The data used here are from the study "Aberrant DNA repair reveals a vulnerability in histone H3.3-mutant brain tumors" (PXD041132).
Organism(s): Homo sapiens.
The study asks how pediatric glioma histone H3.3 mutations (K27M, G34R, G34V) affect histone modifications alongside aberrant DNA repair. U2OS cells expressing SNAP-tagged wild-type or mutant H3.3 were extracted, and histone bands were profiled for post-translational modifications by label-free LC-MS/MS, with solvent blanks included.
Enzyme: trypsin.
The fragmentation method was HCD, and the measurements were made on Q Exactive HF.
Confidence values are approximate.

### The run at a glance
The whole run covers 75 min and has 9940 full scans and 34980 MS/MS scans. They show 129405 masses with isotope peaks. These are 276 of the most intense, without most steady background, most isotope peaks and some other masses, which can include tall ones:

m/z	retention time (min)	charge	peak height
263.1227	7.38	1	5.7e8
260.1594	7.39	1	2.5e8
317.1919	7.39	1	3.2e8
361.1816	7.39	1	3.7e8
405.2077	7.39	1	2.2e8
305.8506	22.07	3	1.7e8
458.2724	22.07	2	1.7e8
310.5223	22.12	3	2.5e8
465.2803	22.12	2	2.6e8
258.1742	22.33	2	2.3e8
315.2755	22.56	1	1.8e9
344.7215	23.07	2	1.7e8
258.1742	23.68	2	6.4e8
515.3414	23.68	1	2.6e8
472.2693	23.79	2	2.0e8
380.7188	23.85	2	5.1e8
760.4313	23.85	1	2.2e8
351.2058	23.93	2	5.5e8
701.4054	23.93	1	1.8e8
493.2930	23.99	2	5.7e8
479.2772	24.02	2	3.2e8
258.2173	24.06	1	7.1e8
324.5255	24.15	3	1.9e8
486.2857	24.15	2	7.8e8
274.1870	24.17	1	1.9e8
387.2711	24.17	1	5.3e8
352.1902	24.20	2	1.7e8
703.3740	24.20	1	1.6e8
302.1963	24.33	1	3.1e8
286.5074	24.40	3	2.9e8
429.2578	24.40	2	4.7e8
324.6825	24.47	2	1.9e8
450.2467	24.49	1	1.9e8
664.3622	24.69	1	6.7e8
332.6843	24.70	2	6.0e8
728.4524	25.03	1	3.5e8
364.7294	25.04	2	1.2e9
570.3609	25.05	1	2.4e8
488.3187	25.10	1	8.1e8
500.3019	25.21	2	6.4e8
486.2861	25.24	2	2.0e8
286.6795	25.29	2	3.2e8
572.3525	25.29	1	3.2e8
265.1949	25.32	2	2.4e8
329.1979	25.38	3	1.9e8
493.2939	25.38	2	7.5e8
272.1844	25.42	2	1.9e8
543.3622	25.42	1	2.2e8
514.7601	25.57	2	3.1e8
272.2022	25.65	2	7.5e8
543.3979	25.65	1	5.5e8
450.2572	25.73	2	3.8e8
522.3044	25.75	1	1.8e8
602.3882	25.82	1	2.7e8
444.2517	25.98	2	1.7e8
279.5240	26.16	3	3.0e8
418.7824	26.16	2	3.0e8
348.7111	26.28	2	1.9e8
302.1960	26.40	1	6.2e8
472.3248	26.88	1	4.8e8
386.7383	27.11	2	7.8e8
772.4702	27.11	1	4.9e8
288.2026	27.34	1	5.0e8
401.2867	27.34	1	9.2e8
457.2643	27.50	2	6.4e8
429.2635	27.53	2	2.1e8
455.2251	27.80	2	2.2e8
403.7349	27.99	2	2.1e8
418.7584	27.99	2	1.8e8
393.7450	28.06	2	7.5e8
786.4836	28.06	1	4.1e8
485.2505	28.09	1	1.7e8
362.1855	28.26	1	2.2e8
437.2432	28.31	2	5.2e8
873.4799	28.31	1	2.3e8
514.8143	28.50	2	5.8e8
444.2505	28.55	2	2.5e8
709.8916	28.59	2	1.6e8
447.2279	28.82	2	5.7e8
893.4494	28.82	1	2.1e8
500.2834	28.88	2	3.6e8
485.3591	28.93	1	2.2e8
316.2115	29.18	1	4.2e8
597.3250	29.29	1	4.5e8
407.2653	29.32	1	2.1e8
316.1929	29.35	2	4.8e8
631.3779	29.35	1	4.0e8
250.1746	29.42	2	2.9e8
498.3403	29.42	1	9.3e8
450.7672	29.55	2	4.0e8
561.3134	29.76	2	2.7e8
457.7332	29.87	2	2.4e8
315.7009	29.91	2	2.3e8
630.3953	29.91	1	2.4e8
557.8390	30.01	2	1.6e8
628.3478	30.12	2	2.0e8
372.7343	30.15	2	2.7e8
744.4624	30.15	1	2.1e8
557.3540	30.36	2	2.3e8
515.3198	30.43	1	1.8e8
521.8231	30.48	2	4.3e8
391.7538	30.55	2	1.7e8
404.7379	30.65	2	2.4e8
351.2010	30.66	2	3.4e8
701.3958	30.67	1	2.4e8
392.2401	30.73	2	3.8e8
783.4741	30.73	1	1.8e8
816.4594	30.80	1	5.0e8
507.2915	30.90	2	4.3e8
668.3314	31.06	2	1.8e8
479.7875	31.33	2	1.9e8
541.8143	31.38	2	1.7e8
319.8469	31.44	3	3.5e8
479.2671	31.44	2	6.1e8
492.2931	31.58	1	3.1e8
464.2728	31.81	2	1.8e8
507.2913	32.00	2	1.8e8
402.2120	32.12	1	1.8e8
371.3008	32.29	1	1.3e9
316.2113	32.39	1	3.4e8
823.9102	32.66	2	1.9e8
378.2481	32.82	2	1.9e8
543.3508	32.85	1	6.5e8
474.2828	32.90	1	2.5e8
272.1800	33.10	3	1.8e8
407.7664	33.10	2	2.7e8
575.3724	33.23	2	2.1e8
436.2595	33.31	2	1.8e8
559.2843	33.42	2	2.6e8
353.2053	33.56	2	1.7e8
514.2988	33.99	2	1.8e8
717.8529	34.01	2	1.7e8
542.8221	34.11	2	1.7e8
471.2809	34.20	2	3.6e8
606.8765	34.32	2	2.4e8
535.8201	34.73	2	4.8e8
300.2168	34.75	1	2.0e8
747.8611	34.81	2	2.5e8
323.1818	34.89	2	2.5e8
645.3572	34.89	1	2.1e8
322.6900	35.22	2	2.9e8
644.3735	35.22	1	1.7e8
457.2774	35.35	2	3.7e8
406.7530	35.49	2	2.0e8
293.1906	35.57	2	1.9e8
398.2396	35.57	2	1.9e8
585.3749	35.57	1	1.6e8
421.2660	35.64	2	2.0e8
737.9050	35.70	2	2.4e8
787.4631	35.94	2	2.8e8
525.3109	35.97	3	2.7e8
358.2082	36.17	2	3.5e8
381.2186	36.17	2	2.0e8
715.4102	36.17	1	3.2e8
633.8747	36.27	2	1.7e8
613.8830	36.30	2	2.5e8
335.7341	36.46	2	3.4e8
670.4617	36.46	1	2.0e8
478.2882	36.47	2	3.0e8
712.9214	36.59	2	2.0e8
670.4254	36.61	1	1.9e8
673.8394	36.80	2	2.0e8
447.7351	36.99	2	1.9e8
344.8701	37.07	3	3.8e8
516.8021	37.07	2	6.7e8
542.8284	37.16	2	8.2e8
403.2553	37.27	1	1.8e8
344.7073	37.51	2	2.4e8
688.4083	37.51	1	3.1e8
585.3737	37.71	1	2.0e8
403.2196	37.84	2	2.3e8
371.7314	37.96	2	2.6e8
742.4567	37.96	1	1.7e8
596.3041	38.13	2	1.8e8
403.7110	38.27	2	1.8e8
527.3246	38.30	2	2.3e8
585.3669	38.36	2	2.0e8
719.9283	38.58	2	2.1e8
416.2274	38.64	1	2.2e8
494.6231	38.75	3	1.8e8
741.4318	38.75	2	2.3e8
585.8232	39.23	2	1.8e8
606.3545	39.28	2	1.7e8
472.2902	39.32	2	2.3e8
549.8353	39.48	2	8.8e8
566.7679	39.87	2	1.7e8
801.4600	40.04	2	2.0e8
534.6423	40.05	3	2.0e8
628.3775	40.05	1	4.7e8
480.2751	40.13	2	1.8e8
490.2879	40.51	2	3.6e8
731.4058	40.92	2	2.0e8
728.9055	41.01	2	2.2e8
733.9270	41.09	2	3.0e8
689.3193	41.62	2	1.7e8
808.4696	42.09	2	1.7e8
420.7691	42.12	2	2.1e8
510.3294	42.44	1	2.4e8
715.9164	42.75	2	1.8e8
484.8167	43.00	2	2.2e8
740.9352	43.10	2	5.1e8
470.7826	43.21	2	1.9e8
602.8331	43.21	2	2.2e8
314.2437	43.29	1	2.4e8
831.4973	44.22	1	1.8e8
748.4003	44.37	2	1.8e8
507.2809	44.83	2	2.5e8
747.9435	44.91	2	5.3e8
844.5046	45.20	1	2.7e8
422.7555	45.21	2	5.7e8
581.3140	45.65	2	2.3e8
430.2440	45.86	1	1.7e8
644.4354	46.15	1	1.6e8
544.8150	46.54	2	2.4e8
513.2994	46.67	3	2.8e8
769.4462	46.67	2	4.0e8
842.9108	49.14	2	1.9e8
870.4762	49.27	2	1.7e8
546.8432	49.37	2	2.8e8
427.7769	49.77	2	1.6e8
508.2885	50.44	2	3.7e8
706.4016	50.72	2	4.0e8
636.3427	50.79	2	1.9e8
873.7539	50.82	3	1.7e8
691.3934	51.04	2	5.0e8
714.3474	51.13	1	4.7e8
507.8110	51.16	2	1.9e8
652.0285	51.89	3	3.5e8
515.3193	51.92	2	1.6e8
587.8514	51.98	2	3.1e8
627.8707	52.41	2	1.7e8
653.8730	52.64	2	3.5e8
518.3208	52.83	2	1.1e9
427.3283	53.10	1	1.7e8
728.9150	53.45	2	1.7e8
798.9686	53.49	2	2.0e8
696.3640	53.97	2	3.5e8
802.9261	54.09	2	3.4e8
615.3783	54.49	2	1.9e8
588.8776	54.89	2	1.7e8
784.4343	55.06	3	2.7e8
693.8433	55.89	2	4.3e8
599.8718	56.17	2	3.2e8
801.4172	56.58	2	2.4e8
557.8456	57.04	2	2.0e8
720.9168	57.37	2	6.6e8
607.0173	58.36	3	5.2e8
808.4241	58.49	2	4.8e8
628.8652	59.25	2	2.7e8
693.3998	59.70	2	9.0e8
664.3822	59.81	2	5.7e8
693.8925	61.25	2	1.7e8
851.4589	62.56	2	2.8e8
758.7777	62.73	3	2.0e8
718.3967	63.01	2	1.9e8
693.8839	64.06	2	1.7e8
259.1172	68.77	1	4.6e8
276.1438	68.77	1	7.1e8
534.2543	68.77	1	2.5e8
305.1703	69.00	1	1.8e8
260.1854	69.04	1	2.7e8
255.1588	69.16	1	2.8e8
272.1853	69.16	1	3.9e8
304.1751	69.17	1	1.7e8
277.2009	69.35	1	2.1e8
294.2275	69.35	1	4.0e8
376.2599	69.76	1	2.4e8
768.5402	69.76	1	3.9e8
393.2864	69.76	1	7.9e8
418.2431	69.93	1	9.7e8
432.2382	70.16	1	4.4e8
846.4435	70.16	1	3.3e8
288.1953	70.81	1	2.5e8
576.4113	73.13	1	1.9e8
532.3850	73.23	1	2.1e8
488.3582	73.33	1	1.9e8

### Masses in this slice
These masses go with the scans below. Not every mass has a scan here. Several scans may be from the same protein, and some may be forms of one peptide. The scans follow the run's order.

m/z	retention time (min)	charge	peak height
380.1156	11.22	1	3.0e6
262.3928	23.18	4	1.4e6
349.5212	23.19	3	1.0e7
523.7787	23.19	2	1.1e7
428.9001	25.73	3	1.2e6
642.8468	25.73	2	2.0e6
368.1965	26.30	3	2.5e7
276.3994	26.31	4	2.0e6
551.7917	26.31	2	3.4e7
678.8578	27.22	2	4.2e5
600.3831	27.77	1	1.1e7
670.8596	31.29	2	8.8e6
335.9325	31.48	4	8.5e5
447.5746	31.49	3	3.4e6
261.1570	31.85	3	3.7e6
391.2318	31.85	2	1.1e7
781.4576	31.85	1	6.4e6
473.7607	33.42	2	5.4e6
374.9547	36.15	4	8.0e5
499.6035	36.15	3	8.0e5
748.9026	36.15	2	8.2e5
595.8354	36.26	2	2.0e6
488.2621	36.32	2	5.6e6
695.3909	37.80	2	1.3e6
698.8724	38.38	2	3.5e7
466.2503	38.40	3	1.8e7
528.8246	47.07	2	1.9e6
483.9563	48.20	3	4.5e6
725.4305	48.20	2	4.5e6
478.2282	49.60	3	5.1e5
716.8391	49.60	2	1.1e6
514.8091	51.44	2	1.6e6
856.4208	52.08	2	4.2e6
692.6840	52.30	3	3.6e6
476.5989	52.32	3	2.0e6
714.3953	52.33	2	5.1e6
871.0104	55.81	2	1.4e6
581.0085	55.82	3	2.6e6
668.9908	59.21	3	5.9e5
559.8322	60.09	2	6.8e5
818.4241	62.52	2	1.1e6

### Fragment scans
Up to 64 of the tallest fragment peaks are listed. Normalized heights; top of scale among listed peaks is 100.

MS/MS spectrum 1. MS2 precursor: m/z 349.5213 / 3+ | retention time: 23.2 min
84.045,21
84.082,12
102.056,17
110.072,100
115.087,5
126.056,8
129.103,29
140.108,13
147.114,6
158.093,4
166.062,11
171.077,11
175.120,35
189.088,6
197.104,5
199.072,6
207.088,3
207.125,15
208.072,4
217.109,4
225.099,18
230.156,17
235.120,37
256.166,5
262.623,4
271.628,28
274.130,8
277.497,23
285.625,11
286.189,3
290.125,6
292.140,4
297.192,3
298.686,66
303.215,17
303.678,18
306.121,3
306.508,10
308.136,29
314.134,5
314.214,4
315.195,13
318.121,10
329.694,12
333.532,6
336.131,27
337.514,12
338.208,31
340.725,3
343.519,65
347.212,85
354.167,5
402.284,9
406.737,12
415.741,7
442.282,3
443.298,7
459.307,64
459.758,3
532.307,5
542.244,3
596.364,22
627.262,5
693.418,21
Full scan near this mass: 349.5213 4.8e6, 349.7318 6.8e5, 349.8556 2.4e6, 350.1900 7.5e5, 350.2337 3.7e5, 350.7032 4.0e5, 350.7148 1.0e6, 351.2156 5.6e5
Ions assigned:
  110.072 immonium H
  347.212 y6²⁺
  298.686 y5²⁺
  343.519 p-H2O³⁺
  459.307 y4
  235.120 int. HP
  175.120 y1
  336.131 b3-H2O
  277.497 y7³⁺
  596.364 y5
  84.045 immonium E-H2O
  693.418 y6
  225.099 int. SH
  102.056 a1
  303.215 y2
  230.156 y4²⁺
  207.125 int. HP-CO
  84.082 immonium K-NH3
  285.625 b5-H2O²⁺
  306.508 y8³⁺
  402.284 y3
  415.741 y7²⁺
  199.072 b2-H2O
  189.088 a2
  197.104 int. SH-CO
  314.134 b6-H2O²⁺
  627.262 b6-H2O
  158.093 y1-NH3
  292.140 int. PHG
  207.088 int. SH-H2O
  442.282 y4-NH3
  286.189 y2-NH3
Peptide candidates: {"ESHPHGVKR": "secure"}

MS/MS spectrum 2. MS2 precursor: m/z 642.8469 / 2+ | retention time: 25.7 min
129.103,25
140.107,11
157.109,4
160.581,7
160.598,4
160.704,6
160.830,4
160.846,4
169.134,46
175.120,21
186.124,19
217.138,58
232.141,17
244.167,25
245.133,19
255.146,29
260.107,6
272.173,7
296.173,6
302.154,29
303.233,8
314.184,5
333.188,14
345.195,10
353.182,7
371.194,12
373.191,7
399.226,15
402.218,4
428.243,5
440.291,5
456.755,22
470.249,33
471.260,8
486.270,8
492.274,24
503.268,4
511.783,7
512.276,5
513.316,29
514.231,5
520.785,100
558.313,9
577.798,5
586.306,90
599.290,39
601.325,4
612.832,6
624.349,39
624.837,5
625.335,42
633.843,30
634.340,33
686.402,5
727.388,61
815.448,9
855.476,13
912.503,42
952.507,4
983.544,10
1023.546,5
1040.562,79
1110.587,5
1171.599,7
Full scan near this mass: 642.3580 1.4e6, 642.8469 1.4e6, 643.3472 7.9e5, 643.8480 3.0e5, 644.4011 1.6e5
Ions assigned:
  520.785 y10²⁺
  586.306 y11²⁺
  1040.562 y10
  727.388 y6
  217.138 a2
  912.503 y8
  599.290 y5
  634.340 p-NH3²⁺
  470.249 y4
  633.843 p-H2O²⁺
  302.154 b3
  492.274 y9²⁺
  456.755 y8²⁺
  175.120 y1
  186.124 int. GK
  245.133 b2
  232.141 y2
  399.226 b8-H2O²⁺
  333.188 y3
  855.476 y7
  345.195 a4
  983.544 y9
  815.448 b8
  558.313 b6
  1171.599 y11
  373.191 b4
  511.783 y10-H2O²⁺
  260.107 int. MGA
  1023.546 y10-NH3
  686.402 b7
  512.276 y10-NH3²⁺
  428.243 y7²⁺
  577.798 y11-NH3²⁺
  1110.587 b11
  314.184 int. GAGK
  952.507 b9
  157.109 y1-H2O
Peptide candidates: {"LMGAGKKEHTGR": "secure"}

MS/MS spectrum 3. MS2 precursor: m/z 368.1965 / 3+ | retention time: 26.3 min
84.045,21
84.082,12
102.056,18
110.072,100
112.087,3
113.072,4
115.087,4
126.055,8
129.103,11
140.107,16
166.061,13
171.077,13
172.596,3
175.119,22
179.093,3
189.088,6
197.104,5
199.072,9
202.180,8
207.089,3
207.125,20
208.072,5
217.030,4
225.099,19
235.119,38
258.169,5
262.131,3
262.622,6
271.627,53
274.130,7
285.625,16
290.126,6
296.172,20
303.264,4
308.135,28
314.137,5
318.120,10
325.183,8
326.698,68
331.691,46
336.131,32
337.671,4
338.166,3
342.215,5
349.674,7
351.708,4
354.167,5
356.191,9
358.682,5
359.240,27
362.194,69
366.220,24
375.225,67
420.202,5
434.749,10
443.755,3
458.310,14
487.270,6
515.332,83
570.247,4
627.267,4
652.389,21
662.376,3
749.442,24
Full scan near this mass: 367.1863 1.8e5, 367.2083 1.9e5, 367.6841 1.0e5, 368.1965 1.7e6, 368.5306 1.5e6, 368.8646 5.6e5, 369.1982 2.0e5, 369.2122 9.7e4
Compared with scan 1, the neutral mass is about 56.03 Da heavier. Shared peaks include that scan's y1. Shifted by that mass, divided by the ion's charge: that scan's y2 to 359.240, y3 to 458.310, y4 to 515.332, y4²⁺ to 258.169, y5 to 652.389.
Ions assigned:
  110.072 immonium H
  515.332 y4
  362.194 p-H2O³⁺
  326.698 y5²⁺
  375.225 y6²⁺
  235.119 int. HP
  336.131 b3-H2O
  359.240 y2
  749.442 y6
  175.119 y1
  652.389 y5
  84.045 immonium E-H2O
  207.125 int. HP-CO
  296.172 y7³⁺
  225.099 int. SH
  102.056 a1
  285.625 b5-H2O²⁺
  458.310 y3
  199.072 b2-H2O
  325.183 y8³⁺
  189.088 a2
  487.270 y8²⁺
  342.215 y2-NH3
  258.169 y4²⁺
  197.104 int. SH-CO
  314.137 b6-H2O²⁺
  627.267 b6-H2O
  570.247 b5-H2O
  112.087 immonium R-NH3
  443.755 y7²⁺
  207.089 int. SH-H2O
Peptide candidates: {"ESHPHGVK(+56.03)R": "probable"}

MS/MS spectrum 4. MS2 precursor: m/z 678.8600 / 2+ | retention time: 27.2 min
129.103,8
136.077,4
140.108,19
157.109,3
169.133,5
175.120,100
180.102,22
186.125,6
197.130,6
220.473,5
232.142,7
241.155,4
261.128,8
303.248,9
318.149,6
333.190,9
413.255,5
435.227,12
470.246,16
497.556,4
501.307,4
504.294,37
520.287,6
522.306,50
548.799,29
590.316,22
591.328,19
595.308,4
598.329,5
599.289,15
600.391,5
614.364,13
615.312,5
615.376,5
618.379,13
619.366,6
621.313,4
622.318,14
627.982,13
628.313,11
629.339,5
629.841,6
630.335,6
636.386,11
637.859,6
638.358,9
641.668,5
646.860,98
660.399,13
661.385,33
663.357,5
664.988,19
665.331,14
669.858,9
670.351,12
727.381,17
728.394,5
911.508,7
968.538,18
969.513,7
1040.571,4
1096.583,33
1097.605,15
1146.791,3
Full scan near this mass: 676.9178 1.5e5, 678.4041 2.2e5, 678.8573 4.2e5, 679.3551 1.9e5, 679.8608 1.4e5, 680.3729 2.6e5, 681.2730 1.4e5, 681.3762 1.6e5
Against scan 2, the neutral mass is about 72.03 Da heavier. Recurring here: scan 2's y1, y2, y3, y4, y5 and y6. Shifted by that mass, divided by the ion's charge: scan 2's b6 to 630.335, y11²⁺ to 622.318.
Ions assigned:
  175.120 y1
  646.860 p-CH4SO²⁺
  1096.583 y10
  548.799 y10²⁺
  590.316 y11-CH4SO²⁺
  968.538 y8
  727.381 y6
  470.246 y4
  599.289 y5
  622.318 y11²⁺
  670.351 p-NH3²⁺
  435.227 b8-H2O²⁺
  669.858 p-H2O²⁺
  333.190 y3
  261.128 b2
  232.142 y2
  911.508 y7
  318.149 b3
  630.335 b6
  197.130 b2-CH4SO
  520.287 y9²⁺
  157.109 y1-H2O
Peptide candidates: {"LM(+15.99)GAGK(+56.03)KEHTGR": "probable"}

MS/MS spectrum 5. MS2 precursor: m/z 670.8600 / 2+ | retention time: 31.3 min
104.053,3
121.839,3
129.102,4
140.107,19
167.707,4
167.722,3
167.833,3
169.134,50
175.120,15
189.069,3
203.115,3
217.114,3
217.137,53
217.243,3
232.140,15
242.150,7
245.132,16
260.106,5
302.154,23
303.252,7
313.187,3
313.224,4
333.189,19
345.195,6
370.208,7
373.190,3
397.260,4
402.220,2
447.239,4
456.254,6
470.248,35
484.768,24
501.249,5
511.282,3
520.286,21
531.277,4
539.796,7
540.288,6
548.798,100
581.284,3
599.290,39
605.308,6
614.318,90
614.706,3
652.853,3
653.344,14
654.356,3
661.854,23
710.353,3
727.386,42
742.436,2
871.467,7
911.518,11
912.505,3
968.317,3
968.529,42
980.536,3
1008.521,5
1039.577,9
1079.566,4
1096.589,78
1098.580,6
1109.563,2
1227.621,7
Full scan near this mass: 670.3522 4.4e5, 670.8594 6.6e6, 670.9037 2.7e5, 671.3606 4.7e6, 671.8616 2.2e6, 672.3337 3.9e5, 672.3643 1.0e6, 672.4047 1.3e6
Relative to scan 4, this peptide measures about 16.00 Da lighter. Recurring here: that scan's y3, y4, y5, y6, y8, y9²⁺, y10 and y10²⁺. Shifted by that mass, divided by the ion's charge: scan 4's b2 to 245.132, b3 to 302.154, y11²⁺ to 614.318.
Ions assigned:
  548.798 y10²⁺
  614.318 y11²⁺
  1096.589 y10
  217.137 a2
  968.529 y8
  727.386 y6
  599.290 y5
  470.248 y4
  484.768 y8²⁺
  661.854 p-H2O²⁺
  302.154 b3
  520.286 y9²⁺
  333.189 y3
  245.132 b2
  175.120 y1
  232.140 y2
  1227.621 y11
  539.796 y10-H2O²⁺
  871.467 b8
  242.150 int. GK(+56.03)
  370.208 int. GAGK(+56.03)
  345.195 a4
  540.288 y10-NH3²⁺
  456.254 y7²⁺
  605.308 y11-H2O²⁺
  260.106 int. MGA
  1079.566 y10-NH3
  313.224 int. K(+56.03)K
  373.190 b4
  581.284 y5-H2O
  104.053 immonium M
  511.282 y9-H2O²⁺
  710.353 y6-NH3
  189.069 int. MG
  313.187 int. AGK(+56.03)
  742.436 b7
Peptide candidates: {"LMGAGK(+56.03)KEHTGR": "probable"}

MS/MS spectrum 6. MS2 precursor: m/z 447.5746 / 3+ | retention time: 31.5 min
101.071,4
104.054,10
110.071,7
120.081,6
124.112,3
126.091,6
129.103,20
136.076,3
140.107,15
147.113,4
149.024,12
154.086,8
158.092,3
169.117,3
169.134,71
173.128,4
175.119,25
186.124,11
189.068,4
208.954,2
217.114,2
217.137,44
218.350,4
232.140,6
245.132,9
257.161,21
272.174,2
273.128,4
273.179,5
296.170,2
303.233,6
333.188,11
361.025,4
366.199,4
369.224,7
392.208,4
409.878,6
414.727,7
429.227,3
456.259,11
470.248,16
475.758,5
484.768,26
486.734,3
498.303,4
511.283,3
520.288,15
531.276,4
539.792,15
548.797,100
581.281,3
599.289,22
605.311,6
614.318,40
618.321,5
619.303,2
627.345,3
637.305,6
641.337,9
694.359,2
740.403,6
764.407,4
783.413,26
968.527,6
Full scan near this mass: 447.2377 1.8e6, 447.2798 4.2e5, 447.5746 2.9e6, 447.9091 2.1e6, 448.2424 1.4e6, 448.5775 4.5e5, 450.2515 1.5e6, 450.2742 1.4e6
The same neutral mass as scan 5, at another charge and at about the same time. A modification may sit on another residue here, which would move the fragments between the two sites. Shared peaks include that scan's y4, y5, y7²⁺, y8, y8²⁺, y9²⁺, y10²⁺ and y11²⁺.
Ions assigned:
  548.797 y10²⁺
  217.137 a2
  614.318 y11²⁺
  783.413 y6
  484.768 y8²⁺
  175.119 y1
  599.289 y5
  257.161 int. AGK
  470.248 y4
  539.792 y10-H2O²⁺
  520.288 y9²⁺
  333.188 y3
  186.124 int. GK
  456.259 y7²⁺
  104.054 immonium M
  245.132 b2
  110.071 immonium H
  409.878 y11³⁺
  232.140 y2
  605.311 y11-H2O²⁺
  968.527 y8
  475.758 y8-H2O²⁺
  366.199 y10³⁺
  392.208 y6²⁺
  189.068 int. MG
  581.281 y5-H2O
  158.092 y1-NH3
  511.283 y9-H2O²⁺
Peptide candidates: {"LMGAGKK(+56.03)EHTGR": "probable"}

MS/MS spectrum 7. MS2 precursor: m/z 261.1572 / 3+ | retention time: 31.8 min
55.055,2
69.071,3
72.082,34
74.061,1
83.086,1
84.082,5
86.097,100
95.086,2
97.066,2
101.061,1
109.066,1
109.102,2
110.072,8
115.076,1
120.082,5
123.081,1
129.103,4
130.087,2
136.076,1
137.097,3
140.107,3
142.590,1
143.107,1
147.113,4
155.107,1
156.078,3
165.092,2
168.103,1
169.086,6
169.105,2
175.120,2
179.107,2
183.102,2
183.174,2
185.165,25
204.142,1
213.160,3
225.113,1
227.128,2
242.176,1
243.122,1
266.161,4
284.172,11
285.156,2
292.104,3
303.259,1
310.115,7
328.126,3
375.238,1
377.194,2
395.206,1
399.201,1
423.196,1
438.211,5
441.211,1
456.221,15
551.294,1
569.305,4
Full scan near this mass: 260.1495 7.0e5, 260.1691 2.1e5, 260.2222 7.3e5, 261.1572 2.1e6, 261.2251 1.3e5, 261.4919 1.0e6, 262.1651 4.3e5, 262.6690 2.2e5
Ions assigned:
  86.097 immonium L/I
  72.082 immonium V
  185.165 a2
  456.221 y4
  284.172 y2
  110.072 immonium H
  310.115 int. GDH
  438.211 y4-H2O
  84.082 immonium K-NH3
  129.103 y1-H2O
  147.113 y1
  266.161 y2-H2O
  569.305 y5
  213.160 b2
  285.156 y5²⁺
  130.087 y1-NH3
  74.061 y1²⁺
  551.294 y5-H2O
  399.201 y3
  142.590 y2²⁺
Peptide candidates: {"LVIGDHK": "secure"}

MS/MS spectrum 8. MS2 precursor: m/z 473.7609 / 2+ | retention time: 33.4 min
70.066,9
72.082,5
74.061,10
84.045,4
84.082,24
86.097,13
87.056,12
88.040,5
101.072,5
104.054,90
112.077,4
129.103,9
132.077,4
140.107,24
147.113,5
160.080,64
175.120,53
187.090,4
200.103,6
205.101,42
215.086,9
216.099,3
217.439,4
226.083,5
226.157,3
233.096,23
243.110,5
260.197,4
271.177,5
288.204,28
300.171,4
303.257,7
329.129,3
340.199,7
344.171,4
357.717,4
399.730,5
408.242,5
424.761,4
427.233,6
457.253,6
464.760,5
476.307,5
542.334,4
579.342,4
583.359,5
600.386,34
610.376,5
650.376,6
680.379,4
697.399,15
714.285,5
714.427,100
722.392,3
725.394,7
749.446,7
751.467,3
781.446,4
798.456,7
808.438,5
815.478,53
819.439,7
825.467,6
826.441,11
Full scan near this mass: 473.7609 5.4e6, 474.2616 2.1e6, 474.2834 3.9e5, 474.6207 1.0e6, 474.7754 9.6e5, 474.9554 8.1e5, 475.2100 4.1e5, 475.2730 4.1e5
Ions assigned:
  714.427 y5
  104.054 immonium M
  175.120 y1
  815.478 y6
  205.101 a2
  600.386 y4
  288.204 y2
  233.096 b2
  697.399 y5-NH3
  86.097 immonium L/I
  87.056 immonium N
  74.061 immonium T
  215.086 b2-H2O
  798.456 y6-NH3
  427.233 int. NQK(+56.03)
  243.110 int. NQ
  583.359 y4-NH3
  271.177 y2-NH3
  101.072 immonium Q
  408.242 y6²⁺
  399.730 y6-NH3²⁺
  464.760 p-H2O²⁺
  84.045 immonium Q-NH3
  357.717 y5²⁺
  329.129 b3-H2O
  216.099 int. TN
Peptide candidates: {"MTNQK(+56.03)IR": "probable"}

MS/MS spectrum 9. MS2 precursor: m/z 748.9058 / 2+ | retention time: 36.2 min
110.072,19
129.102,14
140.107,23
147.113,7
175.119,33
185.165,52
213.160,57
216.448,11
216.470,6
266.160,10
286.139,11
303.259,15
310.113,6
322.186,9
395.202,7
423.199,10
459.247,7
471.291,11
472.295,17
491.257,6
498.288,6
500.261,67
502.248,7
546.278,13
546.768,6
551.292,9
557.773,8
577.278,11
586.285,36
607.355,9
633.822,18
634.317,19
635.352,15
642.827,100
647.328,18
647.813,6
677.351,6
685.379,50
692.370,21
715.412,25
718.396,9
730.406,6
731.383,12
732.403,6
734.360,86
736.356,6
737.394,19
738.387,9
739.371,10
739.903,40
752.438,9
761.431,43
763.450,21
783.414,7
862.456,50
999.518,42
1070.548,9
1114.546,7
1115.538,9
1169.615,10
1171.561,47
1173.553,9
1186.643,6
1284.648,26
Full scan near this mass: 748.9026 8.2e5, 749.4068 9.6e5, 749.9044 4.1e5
Compared with scan 7, this peptide measures about 715.35 Da heavier. The peaks in common include that scan's b2. Moved by the same mass, divided by the ion's charge: scan 7's y1 to 862.456 (y7 here), y2 to 999.518 (y8 here), y2²⁺ to 500.261 (y8²⁺ here), y3 to 1114.546 (y9 here), y4 to 1171.561 (y10 here).
Ions assigned:
  642.827 y11²⁺
  734.360 y6
  500.261 y8²⁺
  213.160 b2
  185.165 a2
  862.456 y7
  1171.561 y10
  999.518 y8
  739.903 p-H2O²⁺
  586.285 y10²⁺
  175.119 y1
  1284.648 y11
  763.450 b7
  110.072 immonium H
  634.317 y11-NH3²⁺
  647.328 y5
  633.822 y11-H2O²⁺
  635.352 b6
  546.278 y4
  577.278 y10-H2O²⁺
  286.139 int. IGD
  423.199 int. IGDH
  266.160 int. HK
  322.186 y2
  607.355 a6
  557.773 y9²⁺
  459.247 y3
  1114.546 y9
  491.257 y8-H2O²⁺
  498.288 b5
  310.113 int. GDH
Peptide candidates: {"LVIGDHKSTSHFR": "secure"}

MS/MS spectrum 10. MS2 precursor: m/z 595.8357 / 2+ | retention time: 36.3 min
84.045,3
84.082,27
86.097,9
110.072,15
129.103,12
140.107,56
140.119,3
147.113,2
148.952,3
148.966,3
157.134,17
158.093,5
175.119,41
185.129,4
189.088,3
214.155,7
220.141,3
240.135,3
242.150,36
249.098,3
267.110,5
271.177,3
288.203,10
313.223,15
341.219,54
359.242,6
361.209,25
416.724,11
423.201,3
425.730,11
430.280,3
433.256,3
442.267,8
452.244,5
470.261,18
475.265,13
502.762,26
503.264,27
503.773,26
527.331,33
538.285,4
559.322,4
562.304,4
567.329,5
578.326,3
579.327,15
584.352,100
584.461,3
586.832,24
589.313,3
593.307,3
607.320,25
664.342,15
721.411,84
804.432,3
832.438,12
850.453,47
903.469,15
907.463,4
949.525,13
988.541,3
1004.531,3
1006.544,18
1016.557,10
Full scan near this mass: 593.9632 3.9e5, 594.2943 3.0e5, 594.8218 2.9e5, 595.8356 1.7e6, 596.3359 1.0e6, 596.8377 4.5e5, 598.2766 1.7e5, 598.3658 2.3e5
Ions assigned:
  584.352 y6
  721.411 y7
  341.219 b3
  850.453 y8
  175.119 y1
  242.150 b2
  527.331 y5
  503.773 y10²⁺
  607.320 b5
  361.209 y7²⁺
  586.832 p-H2O²⁺
  1006.544 y10
  470.261 b4
  157.134 a1
  579.327 a5
  664.342 b6
  903.469 b9
  313.223 a3
  110.072 immonium H
  475.265 y9²⁺
  949.525 y9
  832.438 b8
  425.730 y8²⁺
  416.724 b8²⁺
  1016.557 b10
  288.203 y2
  86.097 immonium L/I
  442.267 a4
  214.155 a2
  359.242 y3
  267.110 int. EH
  158.093 y1-NH3
  567.329 y6-NH3
  185.129 int. AI
  988.541 y10-H2O
  249.098 int. EH-H2O
  271.177 y2-NH3
  84.045 immonium E-H2O
  430.280 y4
  423.201 int. GVEH
  589.313 b5-H2O
  240.135 int. PAA
  804.432 a8
Peptide candidates: {"K(+56.03)GVEHGPAAIR": "favoured", "(+56.03)-KGVEHGPAAIR": "outside chance"}
The fragments leave the site open.

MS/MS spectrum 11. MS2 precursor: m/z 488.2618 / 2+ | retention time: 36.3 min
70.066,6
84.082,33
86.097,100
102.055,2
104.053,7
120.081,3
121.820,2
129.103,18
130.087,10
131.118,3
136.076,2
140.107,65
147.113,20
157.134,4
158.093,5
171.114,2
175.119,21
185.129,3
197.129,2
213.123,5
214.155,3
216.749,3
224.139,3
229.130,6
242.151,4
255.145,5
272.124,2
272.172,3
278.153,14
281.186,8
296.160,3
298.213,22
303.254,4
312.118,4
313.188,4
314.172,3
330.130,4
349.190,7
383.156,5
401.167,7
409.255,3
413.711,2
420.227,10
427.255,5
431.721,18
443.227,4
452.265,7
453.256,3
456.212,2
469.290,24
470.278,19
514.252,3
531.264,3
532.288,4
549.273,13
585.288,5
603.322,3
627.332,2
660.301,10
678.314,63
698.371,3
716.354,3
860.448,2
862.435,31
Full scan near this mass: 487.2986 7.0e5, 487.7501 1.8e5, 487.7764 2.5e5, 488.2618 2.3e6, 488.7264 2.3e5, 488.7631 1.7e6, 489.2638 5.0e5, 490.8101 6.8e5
Ions assigned:
  86.097 immonium L/I
  678.314 y6
  84.082 immonium K-NH3
  862.435 y7
  298.213 b2
  147.113 y1
  431.721 y7²⁺
  129.103 y1-H2O
  278.153 y2
  549.273 y5
  130.087 y1-NH3
  660.301 y6-H2O
  420.227 y4
  281.186 b2-NH3
  349.190 y3
  104.053 immonium M
  401.167 int. EEAA
  427.255 b3
  312.118 int. EEA-H2O
  330.130 int. EEA
  314.172 b5²⁺
  514.252 int. K(+56.03)EEA
  531.264 y5-H2O
  698.371 b6
  102.055 immonium E
  627.332 b5
  272.124 int. EAA
Peptide candidates: {"LK(+56.03)EEAAMK": "probable"}

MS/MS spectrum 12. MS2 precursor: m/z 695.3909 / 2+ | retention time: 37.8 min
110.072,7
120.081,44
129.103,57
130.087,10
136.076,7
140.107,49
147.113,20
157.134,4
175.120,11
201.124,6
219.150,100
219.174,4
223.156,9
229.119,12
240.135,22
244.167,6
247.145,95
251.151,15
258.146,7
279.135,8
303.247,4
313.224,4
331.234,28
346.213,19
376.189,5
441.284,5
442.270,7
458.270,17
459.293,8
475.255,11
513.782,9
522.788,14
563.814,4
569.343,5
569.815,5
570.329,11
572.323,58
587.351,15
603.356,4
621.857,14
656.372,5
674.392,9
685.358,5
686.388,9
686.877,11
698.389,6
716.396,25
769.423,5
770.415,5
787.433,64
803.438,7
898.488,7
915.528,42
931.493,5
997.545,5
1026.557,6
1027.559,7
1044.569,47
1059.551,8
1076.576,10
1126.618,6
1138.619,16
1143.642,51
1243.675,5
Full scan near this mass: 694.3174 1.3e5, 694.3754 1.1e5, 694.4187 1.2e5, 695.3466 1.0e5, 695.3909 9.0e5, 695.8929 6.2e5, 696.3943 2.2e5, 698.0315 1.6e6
Ions assigned:
  219.150 a2
  247.145 b2
  787.433 y6
  572.323 y9²⁺
  129.103 y1-H2O
  1143.642 y9
  1044.569 y8
  120.081 immonium F
  915.528 y7
  331.234 y2
  716.396 y5
  240.135 int. EK-H2O
  147.113 y1
  346.213 b3
  458.270 y7²⁺
  587.351 y4
  621.857 y10²⁺
  522.788 y8²⁺
  229.119 int. VE
  686.877 p-NH3²⁺
  570.329 y4-NH3
  475.255 b4
  130.087 y1-NH3
  513.782 y8-H2O²⁺
  674.392 b6
  686.388 p-H2O²⁺
  459.293 y3
  1059.551 b9
  258.146 int. EK
  442.270 y3-NH3
  803.438 b7
  1027.559 y8-H2O+i
  201.124 int. VE-CO
  1026.557 y8-H2O
  698.389 y5-H2O
  1126.618 y9-NH3
  441.284 y3-H2O
  769.423 y6-H2O
  931.493 b8
  569.343 y4-H2O
  770.415 y6-NH3
  656.372 b6-H2O
  1243.675 b10
  313.224 y2-H2O
  563.814 y9-NH3²⁺
  603.356 b5
Peptide candidates: {"FVVEKAEQQK(+56.03)K": "probable"}

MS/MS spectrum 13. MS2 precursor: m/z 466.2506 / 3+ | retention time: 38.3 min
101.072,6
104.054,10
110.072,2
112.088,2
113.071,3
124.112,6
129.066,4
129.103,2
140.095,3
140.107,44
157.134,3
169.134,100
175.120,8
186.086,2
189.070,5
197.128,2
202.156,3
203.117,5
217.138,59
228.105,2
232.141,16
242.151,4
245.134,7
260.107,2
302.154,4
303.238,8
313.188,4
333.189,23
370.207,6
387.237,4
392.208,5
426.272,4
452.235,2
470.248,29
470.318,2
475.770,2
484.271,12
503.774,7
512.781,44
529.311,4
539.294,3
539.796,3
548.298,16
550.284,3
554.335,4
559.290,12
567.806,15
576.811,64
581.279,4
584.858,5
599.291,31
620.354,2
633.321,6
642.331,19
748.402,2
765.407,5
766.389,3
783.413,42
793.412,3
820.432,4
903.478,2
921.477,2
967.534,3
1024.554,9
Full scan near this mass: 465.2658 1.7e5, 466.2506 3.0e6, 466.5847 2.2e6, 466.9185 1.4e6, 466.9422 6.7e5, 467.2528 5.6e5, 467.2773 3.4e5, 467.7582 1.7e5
Against scan 5, this peptide measures about 56.02 Da heavier. Recurring here: scan 5's b2, b3, y1, y2, y3, y4 and y5. Moved by the same mass, divided by the ion's charge: that scan's y6 to 783.413, y7²⁺ to 484.271, y8 to 1024.554, y8²⁺ to 512.781, y9²⁺ to 548.298.
Ions assigned:
  576.811 y10²⁺
  217.138 a2
  512.781 y8²⁺
  783.413 y6
  599.291 y5
  470.248 y4
  333.189 y3
  642.331 y11²⁺
  548.298 y9²⁺
  232.141 y2
  567.806 y10-H2O²⁺
  484.271 y7²⁺
  104.054 immonium M
  1024.554 y8
  175.120 y1
  245.134 b2
  503.774 y8-H2O²⁺
  101.072 int. GA-CO
  370.207 int. GAGK(+56.03)
  633.321 y11-H2O²⁺
  392.208 y6²⁺
  189.070 int. MG
  765.407 y6-H2O
  129.066 int. GA
  313.188 int. AGK(+56.03)
  426.272 int. GK(+56.03)K(+56.03)
  581.279 y5-H2O
  302.154 b3
  242.151 int. GK(+56.03)
  539.796 y9-H2O²⁺+i
  766.389 y6-NH3
  967.534 y7
  539.294 y9-H2O²⁺
  260.107 int. MGA
  112.088 immonium R-NH3
  452.235 y4-H2O
  110.072 immonium H
  186.086 int. GAG
Peptide candidates: {"LMGAGK(+56.03)K(+56.03)EHTGR": "probable"}

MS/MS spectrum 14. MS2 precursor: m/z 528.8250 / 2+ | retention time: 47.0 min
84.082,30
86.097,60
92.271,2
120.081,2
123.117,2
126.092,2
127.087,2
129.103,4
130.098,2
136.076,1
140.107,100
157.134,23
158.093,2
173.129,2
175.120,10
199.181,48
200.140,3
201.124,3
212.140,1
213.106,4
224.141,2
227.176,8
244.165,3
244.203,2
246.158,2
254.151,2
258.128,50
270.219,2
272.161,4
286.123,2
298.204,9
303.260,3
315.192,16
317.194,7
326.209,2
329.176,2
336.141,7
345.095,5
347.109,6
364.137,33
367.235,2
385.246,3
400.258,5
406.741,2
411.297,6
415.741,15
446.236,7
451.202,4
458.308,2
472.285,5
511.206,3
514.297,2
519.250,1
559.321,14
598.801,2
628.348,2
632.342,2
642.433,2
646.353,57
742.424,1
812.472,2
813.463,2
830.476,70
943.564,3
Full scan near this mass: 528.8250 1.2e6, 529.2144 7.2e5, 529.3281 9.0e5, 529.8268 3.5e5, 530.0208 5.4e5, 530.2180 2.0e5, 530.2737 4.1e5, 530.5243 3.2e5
Ions assigned:
  830.476 y7
  86.097 immonium L/I
  646.353 y6
  199.181 a2
  415.741 y7²⁺
  559.321 y5
  175.120 y1
  227.176 b2
  317.194 y3
  446.236 y4
  411.297 b3
  472.285 y8²⁺
  272.161 int. K(+56.03)S
  943.564 y8
  244.165 int. K(+56.03)S-CO
  385.246 int. IK(+56.03)S
  201.124 int. SL
  254.151 int. K(+56.03)S-H2O
  812.472 y7-H2O
  367.235 int. IK(+56.03)S-H2O
  246.158 y2
  173.129 int. SL-CO
  158.093 y1-NH3
  628.348 y6-H2O
Peptide candidates: {"LIK(+56.03)SLEAAR": "probable"}

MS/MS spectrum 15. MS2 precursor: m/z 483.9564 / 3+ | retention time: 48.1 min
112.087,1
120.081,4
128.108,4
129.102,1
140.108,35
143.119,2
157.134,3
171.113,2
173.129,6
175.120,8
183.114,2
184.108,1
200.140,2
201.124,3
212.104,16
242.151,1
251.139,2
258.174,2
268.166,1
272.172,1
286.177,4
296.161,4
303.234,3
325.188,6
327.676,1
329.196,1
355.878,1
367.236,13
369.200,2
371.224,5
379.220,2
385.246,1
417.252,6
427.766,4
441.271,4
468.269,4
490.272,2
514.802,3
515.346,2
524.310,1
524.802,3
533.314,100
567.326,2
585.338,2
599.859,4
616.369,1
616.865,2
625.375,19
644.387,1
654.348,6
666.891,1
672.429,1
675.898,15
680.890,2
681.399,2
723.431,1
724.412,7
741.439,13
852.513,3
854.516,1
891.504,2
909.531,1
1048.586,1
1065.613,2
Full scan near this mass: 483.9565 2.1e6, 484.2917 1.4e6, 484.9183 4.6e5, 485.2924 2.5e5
Ions assigned:
  533.314 y9²⁺
  625.375 y10²⁺
  212.104 int. PN
  675.898 y11²⁺
  367.236 b3-H2O
  741.439 y6
  175.120 y1
  724.412 y6-NH3
  173.129 a2
  325.188 int. PNI
  417.252 y10³⁺
  371.224 y6²⁺
  286.177 int. TK(+56.03)
  427.766 y7²⁺
  468.269 b8²⁺
  201.124 b2
  524.802 y9-NH3²⁺
  183.114 b2-H2O
  515.346 y4
  567.326 int. PEAIR
  1065.613 y9
  616.865 y10-NH3²⁺
  258.174 y4²⁺
  268.166 int. TK(+56.03)-H2O
  524.310 y9-H2O²⁺
  616.369 y10-H2O²⁺
  112.087 immonium R-NH3
  644.387 y5
  854.516 y7
  184.108 int. PN-CO
  385.246 b3
  1048.586 y9-NH3
  355.878 y9³⁺
  666.891 y11-H2O²⁺
  723.431 y6-H2O
Peptide candidates: {"VTK(+56.03)PNIPEAIRR": "probable"}

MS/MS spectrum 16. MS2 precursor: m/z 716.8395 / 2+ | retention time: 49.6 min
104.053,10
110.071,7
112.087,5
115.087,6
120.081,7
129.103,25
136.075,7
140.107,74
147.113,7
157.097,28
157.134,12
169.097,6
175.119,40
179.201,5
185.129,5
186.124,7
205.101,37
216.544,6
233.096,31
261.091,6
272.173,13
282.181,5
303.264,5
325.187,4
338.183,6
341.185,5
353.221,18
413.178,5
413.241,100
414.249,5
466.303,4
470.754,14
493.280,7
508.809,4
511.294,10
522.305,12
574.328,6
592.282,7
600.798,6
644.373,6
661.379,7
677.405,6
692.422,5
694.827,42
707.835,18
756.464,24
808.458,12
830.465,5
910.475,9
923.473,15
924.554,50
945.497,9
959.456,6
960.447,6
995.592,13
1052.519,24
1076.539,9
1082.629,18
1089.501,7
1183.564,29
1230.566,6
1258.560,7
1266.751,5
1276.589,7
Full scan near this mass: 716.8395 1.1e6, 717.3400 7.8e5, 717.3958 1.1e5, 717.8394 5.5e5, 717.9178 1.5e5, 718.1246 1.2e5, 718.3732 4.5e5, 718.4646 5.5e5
Ions assigned:
  413.241 y5²⁺
  175.119 y1
  205.101 a2
  233.096 b2
  1183.564 y8-NH3
  1052.519 y7-NH3
  707.835 p-H2O²⁺
  923.473 y6-NH3
  470.754 y6²⁺
  522.305 y3
  104.053 immonium M
  136.075 immonium Y
  120.081 immonium F
  592.282 y8-NH3²⁺
  1258.560 b9
  661.379 y4-NH3
  261.091 int. ME
  1230.566 a9
  600.798 y8²⁺
  338.183 y2
  112.087 immonium R-NH3
Peptide candidates: {"TMMEDFRK(+56.03)YR": "probable"}

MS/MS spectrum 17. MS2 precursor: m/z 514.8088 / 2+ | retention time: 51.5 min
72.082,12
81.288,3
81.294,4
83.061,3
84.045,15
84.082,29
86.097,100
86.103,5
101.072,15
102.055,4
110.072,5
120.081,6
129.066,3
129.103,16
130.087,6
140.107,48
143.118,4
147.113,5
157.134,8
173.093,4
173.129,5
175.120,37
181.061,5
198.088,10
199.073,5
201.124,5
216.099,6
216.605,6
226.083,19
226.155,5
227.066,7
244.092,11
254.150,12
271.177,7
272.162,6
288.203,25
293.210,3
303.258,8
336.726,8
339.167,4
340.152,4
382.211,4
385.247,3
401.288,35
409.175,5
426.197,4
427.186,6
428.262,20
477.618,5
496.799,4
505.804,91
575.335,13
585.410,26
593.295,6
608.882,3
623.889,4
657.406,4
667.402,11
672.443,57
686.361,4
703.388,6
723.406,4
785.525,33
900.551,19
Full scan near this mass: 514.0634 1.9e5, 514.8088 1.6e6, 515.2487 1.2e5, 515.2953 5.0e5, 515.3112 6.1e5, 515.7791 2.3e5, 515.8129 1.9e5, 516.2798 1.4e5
Ions assigned:
  86.097 immonium L/I
  505.804 p-H2O²⁺
  672.443 y5
  175.120 y1
  401.288 y3
  785.525 y6
  585.410 y4
  288.203 y2
  226.083 b2-H2O
  900.551 y7
  84.045 immonium Q-NH3
  101.072 a1
  254.150 int. SK(+56.03)-H2O
  244.092 b2
  336.726 y5²⁺
  227.066 b2-NH3
  271.177 y2-NH3
  216.099 a2
  272.162 int. SK(+56.03)
  427.186 b4-NH3
  201.124 int. LS
  173.129 int. LS-CO
  339.167 b3-H2O
  340.152 b3-NH3
  426.197 b4-H2O
  723.406 b6-H2O
  385.247 int. LSK(+56.03)
  293.210 y4²⁺
Peptide candidates: {"QDLSK(+56.03)ILR": "probable"}

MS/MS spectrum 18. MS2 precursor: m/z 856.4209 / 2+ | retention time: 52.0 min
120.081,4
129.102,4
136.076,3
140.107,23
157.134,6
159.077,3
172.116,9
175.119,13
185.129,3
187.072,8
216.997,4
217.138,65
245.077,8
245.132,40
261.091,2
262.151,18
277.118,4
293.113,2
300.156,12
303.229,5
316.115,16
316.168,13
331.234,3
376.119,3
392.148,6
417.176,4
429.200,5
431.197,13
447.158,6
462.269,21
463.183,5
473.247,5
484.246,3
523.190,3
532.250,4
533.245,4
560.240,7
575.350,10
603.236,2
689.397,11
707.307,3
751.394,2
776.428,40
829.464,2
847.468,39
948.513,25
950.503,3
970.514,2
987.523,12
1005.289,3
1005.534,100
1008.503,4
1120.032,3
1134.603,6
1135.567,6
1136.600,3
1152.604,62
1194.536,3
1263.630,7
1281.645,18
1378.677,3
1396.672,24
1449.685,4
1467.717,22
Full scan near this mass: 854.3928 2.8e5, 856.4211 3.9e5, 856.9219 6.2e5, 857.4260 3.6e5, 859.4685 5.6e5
Ions assigned:
  1005.534 y9
  217.138 a2
  1152.604 y10
  776.428 y6
  245.132 b2
  847.468 y7
  948.513 y8
  1396.672 y12
  1467.717 y13
  462.269 y3
  1281.645 y11
  262.151 y2
  316.115 int. ADE
  431.197 b4
  175.119 y1
  316.168 b3
  300.156 int. LAD
  987.523 y9-H2O
  689.397 y5
  575.350 y4
  187.072 int. AD
  245.077 int. DE
  1263.630 y11-H2O
  560.240 b5
  1134.603 y10-H2O
  392.148 int. DEF
  1135.567 y10-NH3
  157.134 int. LA-CO
  463.183 int. ADEF
  429.200 int. LADE
  120.081 immonium F
  277.118 int. EF
  185.129 int. LA
  159.077 int. GT
  707.307 b6
Peptide candidates: {"MLADEFGTASNIK(+72.02)SR": "favoured"}

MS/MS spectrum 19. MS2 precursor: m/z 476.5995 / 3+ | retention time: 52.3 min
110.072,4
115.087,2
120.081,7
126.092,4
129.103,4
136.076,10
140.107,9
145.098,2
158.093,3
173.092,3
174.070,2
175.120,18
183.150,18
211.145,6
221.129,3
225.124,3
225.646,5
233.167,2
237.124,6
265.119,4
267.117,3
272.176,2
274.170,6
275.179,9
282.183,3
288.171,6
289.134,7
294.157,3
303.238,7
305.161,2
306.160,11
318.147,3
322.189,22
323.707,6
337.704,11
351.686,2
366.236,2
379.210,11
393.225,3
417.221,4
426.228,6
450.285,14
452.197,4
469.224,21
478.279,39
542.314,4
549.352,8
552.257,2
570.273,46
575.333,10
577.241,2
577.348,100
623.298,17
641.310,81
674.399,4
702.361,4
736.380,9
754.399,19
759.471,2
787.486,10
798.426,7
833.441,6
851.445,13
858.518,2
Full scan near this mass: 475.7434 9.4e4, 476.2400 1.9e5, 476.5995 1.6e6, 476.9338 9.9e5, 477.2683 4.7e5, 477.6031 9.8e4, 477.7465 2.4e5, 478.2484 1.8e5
Ions assigned:
  577.348 b5
  641.310 y5
  570.273 y4
  478.279 b4
  322.189 b2
  469.224 y3
  754.399 y6
  175.120 y1
  183.150 int. PL-CO
  623.298 y5-H2O
  450.285 a4
  851.445 y7
  306.160 y2
  337.704 b6²⁺
  379.210 b3
  787.486 b7
  136.076 immonium Y
  736.380 y6-H2O
  549.352 a5
  289.134 y2-NH3
  237.124 int. TY-CO
  211.145 int. PL
  833.441 y7-H2O
  426.228 y7²⁺
  417.221 y7-H2O²⁺
  452.197 y3-NH3
  110.072 immonium H
  674.399 b6
  265.119 int. TY
  158.093 y1-NH3
  393.225 int. HGVV
  282.183 int. PLA
  294.157 int. HGV
  173.092 int. AT
  858.518 b8
  145.098 int. AT-CO
  552.257 y4-H2O
  305.161 b2-NH3
Peptide candidates: {"K(+56.03)HGVVPLATYMR": "probable"}

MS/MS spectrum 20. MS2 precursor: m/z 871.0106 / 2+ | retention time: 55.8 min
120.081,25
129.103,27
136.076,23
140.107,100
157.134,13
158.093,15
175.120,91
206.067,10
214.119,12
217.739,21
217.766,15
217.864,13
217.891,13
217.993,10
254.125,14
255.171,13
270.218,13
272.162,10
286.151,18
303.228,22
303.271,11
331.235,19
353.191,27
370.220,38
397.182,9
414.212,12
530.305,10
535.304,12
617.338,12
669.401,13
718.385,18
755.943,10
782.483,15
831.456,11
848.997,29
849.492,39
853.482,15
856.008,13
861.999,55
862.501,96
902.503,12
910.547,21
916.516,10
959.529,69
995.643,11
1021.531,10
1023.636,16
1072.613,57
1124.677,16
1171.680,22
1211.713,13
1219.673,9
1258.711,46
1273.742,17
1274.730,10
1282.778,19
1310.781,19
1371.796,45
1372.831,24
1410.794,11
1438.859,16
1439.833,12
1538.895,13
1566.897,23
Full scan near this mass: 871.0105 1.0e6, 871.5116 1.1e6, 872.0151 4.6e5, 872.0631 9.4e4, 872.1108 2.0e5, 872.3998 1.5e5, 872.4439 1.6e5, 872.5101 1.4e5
Ions assigned:
  862.501 p-NH3²⁺
  175.120 y1
  959.529 y9
  1072.613 y10
  861.999 p-H2O²⁺
  1258.711 y12
  1371.796 y13
  370.220 b3
  353.191 b3-NH3
  1566.897 b15
  1171.680 y11
  910.547 b9
  1282.778 a13
  1310.781 b13
  286.151 y2-NH3
  718.385 y6
  1124.677 b11
  1023.636 b10
  782.483 b7
  158.093 y1-NH3
  1538.895 a15
  1211.713 b12
  669.401 b6
  617.338 y5
  214.119 b2
  902.503 y8
  414.212 y3-NH3
  995.643 a10
  755.943 y14-NH3²⁺
  530.305 y4
Peptide candidates: {"VNRLSVLGAITSVQQR": "secure"}

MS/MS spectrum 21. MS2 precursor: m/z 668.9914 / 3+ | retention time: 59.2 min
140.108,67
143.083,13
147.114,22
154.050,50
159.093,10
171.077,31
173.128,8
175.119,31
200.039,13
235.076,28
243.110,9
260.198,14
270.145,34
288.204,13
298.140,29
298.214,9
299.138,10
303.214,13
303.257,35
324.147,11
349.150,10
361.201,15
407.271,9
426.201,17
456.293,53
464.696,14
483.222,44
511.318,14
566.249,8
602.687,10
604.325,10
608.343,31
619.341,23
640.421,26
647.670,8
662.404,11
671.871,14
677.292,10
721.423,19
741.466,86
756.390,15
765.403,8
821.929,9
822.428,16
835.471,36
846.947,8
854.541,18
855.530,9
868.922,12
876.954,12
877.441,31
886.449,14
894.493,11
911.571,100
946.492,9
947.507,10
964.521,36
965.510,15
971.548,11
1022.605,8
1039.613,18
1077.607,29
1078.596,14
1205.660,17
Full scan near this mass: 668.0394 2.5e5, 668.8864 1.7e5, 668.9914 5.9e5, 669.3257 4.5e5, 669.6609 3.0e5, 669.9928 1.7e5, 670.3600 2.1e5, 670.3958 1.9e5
Ions assigned:
  835.471 y7
  964.521 y8
  608.343 y5
  171.077 b2-CH4SO
  877.441 y14-NH3²⁺
  1077.607 y9
  235.076 b2
  147.114 y1
  721.423 y6
  1205.660 y10
  822.428 y13²⁺+i
  756.390 y12-NH3²⁺
  464.696 b7²⁺
  260.198 y2
  671.871 y11²⁺
  876.954 y14-H2O²⁺
  349.150 int. SNF
  159.093 immonium W
  299.138 b3-CH4SO
  947.507 y8-NH3
  821.929 y13²⁺
  946.492 y8-H2O
  407.271 y3
  566.249 int. QNWH
Peptide candidates: {"SM(+15.99)QNWHQLENLSNFIK": "secure"}

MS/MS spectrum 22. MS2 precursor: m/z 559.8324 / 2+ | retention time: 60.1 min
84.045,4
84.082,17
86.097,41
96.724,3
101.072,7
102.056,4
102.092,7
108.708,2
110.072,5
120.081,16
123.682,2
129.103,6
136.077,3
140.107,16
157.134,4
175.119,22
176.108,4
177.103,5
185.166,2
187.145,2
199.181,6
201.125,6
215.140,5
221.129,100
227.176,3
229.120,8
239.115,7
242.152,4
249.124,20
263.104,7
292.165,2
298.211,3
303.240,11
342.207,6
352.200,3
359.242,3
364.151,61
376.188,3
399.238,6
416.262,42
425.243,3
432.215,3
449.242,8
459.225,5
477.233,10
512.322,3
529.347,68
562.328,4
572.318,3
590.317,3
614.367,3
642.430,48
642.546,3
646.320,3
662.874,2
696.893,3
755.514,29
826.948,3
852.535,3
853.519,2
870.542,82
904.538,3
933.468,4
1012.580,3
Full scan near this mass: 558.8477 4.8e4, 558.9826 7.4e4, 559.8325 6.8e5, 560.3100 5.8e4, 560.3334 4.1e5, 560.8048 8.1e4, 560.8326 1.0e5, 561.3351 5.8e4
Ions assigned:
  221.129 a2
  870.542 y7
  529.347 y4
  364.151 b3
  642.430 y5
  416.262 y3
  86.097 immonium L/I
  755.514 y6
  175.119 y1
  249.124 b2
  120.081 immonium F
  477.233 b4
  449.242 a4
  229.120 int. DL
  263.104 int. FD
  399.238 y3-NH3
  199.181 int. LL-CO
  201.125 int. DL-CO
  459.225 b4-H2O
  562.328 a5
  242.152 int. GK(+56.03)
  376.188 int. FDL
  227.176 int. LL
  590.317 b5
  852.535 y7-H2O
  512.322 y4-NH3
  359.242 y2
  853.519 y7-NH3
Peptide candidates: {"TFDLLIGK(+56.03)R": "probable"}

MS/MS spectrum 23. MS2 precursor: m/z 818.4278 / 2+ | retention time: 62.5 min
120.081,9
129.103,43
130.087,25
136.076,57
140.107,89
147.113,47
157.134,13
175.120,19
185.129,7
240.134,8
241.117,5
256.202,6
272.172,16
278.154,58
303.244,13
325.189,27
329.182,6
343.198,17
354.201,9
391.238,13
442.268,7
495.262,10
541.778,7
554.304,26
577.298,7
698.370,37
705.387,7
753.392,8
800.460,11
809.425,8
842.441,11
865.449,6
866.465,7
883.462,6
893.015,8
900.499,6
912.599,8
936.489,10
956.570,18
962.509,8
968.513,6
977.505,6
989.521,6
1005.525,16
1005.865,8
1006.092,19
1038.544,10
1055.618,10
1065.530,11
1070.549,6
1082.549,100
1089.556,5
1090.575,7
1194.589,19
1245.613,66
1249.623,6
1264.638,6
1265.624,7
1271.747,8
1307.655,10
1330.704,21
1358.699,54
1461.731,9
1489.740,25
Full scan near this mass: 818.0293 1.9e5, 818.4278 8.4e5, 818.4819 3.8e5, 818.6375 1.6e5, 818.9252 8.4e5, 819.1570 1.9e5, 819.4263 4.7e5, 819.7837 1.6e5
Ions assigned:
  1194.589 y9
  175.120 y1
  1065.530 y8
  936.489 y7
  1307.655 y10
  1461.731 b13
  120.081 immonium F
  240.134 b3-H2O
  753.392 b8-H2O
  809.425 p-H2O²⁺
  442.268 b5
  865.449 y6
  329.182 b4
  1070.549 b10
Peptide candidates: {"VSAALEEADK(+56.03)MFLR": "outside chance"}

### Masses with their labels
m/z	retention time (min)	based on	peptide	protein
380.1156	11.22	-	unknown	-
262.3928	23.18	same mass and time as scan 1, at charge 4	ESHPHGVKR	SMAP
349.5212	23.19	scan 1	ESHPHGVKR	SMAP
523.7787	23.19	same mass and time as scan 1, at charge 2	ESHPHGVKR	SMAP
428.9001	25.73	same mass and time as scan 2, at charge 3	LMGAGKKEHTGR	SMAP
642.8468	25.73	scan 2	LMGAGKKEHTGR	SMAP
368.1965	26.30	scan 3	ESHPHGVK(+56.03)R	SMAP
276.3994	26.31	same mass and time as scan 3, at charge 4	ESHPHGVK(+56.03)R	SMAP
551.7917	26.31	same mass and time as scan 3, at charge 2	ESHPHGVK(+56.03)R	SMAP
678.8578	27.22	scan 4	LM(+15.99)GAGK(+56.03)KEHTGR	SMAP
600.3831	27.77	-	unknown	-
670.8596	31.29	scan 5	LMGAGK(+56.03)KEHTGR	SMAP
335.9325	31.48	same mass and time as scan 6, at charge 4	LMGAGKK(+56.03)EHTGR	SMAP
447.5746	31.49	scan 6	LMGAGKK(+56.03)EHTGR	SMAP
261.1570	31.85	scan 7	LVIGDHK	SMAP
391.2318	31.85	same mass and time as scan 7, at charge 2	LVIGDHK	SMAP
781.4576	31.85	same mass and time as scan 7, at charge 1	LVIGDHK	SMAP
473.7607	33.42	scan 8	MTNQK(+56.03)IR	ATP6AP2
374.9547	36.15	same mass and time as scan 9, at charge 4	LVIGDHKSTSHFR	SMAP
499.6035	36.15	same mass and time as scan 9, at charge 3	LVIGDHKSTSHFR	SMAP
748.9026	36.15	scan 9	LVIGDHKSTSHFR	SMAP
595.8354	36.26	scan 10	K(+56.03)GVEHGPAAIR (site uncertain)	ARG2
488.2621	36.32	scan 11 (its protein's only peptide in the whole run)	LK(+56.03)EEAAMK	FAM162A (rests on one peptide)
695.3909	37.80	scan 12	FVVEKAEQQK(+56.03)K	PHB1
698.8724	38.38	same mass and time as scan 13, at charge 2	LMGAGK(+56.03)K(+56.03)EHTGR	SMAP
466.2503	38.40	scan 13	LMGAGK(+56.03)K(+56.03)EHTGR	SMAP
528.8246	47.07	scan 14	LIK(+56.03)SLEAAR	ETF1
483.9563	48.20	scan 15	VTK(+56.03)PNIPEAIRR	ERLIN2
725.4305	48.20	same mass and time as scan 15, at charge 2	VTK(+56.03)PNIPEAIRR	ERLIN2
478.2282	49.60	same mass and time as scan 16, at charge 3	TMMEDFRK(+56.03)YR	EIF3B
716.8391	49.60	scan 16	TMMEDFRK(+56.03)YR	EIF3B
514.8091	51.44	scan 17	QDLSK(+56.03)ILR	FAM98A
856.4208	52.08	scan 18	MLADEFGTASNIK(+72.02)SR (uncertain)	ETF1, if the peptide is right
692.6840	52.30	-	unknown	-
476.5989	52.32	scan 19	K(+56.03)HGVVPLATYMR	RPL21
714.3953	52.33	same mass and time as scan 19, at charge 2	K(+56.03)HGVVPLATYMR	RPL21
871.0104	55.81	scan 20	VNRLSVLGAITSVQQR	ETF1
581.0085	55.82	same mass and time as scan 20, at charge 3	VNRLSVLGAITSVQQR	ETF1
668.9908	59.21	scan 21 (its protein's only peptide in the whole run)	SM(+15.99)QNWHQLENLSNFIK	CNN2 (rests on one peptide)
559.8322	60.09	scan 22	TFDLLIGK(+56.03)R	ARG2
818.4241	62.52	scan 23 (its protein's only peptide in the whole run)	VSAALEEADK(+56.03)MFLR (only a guess)	EID1, if the peptide is right (rests on one peptide)

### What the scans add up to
- Scans 1, 2, 3, 4, 5, 6, 7, 9 and 13: 4 peptides of Small acidic protein (SMAP, O00193). These scans cover residues 6-14 and 44-68 of its 183 residues.
- Scans 10 and 22: 2 peptides of Arginase-2, mitochondrial (ARG2, P78540). These scans cover residues 40-50 and 234-242 of its 354 residues.
- Scans 14 and 20: 2 peptides of Eukaryotic peptide chain release factor subunit 1 (ETF1, P62495). These scans cover residues 20-28 and 66-81 of its 437 residues. Scan 18 may belong here too.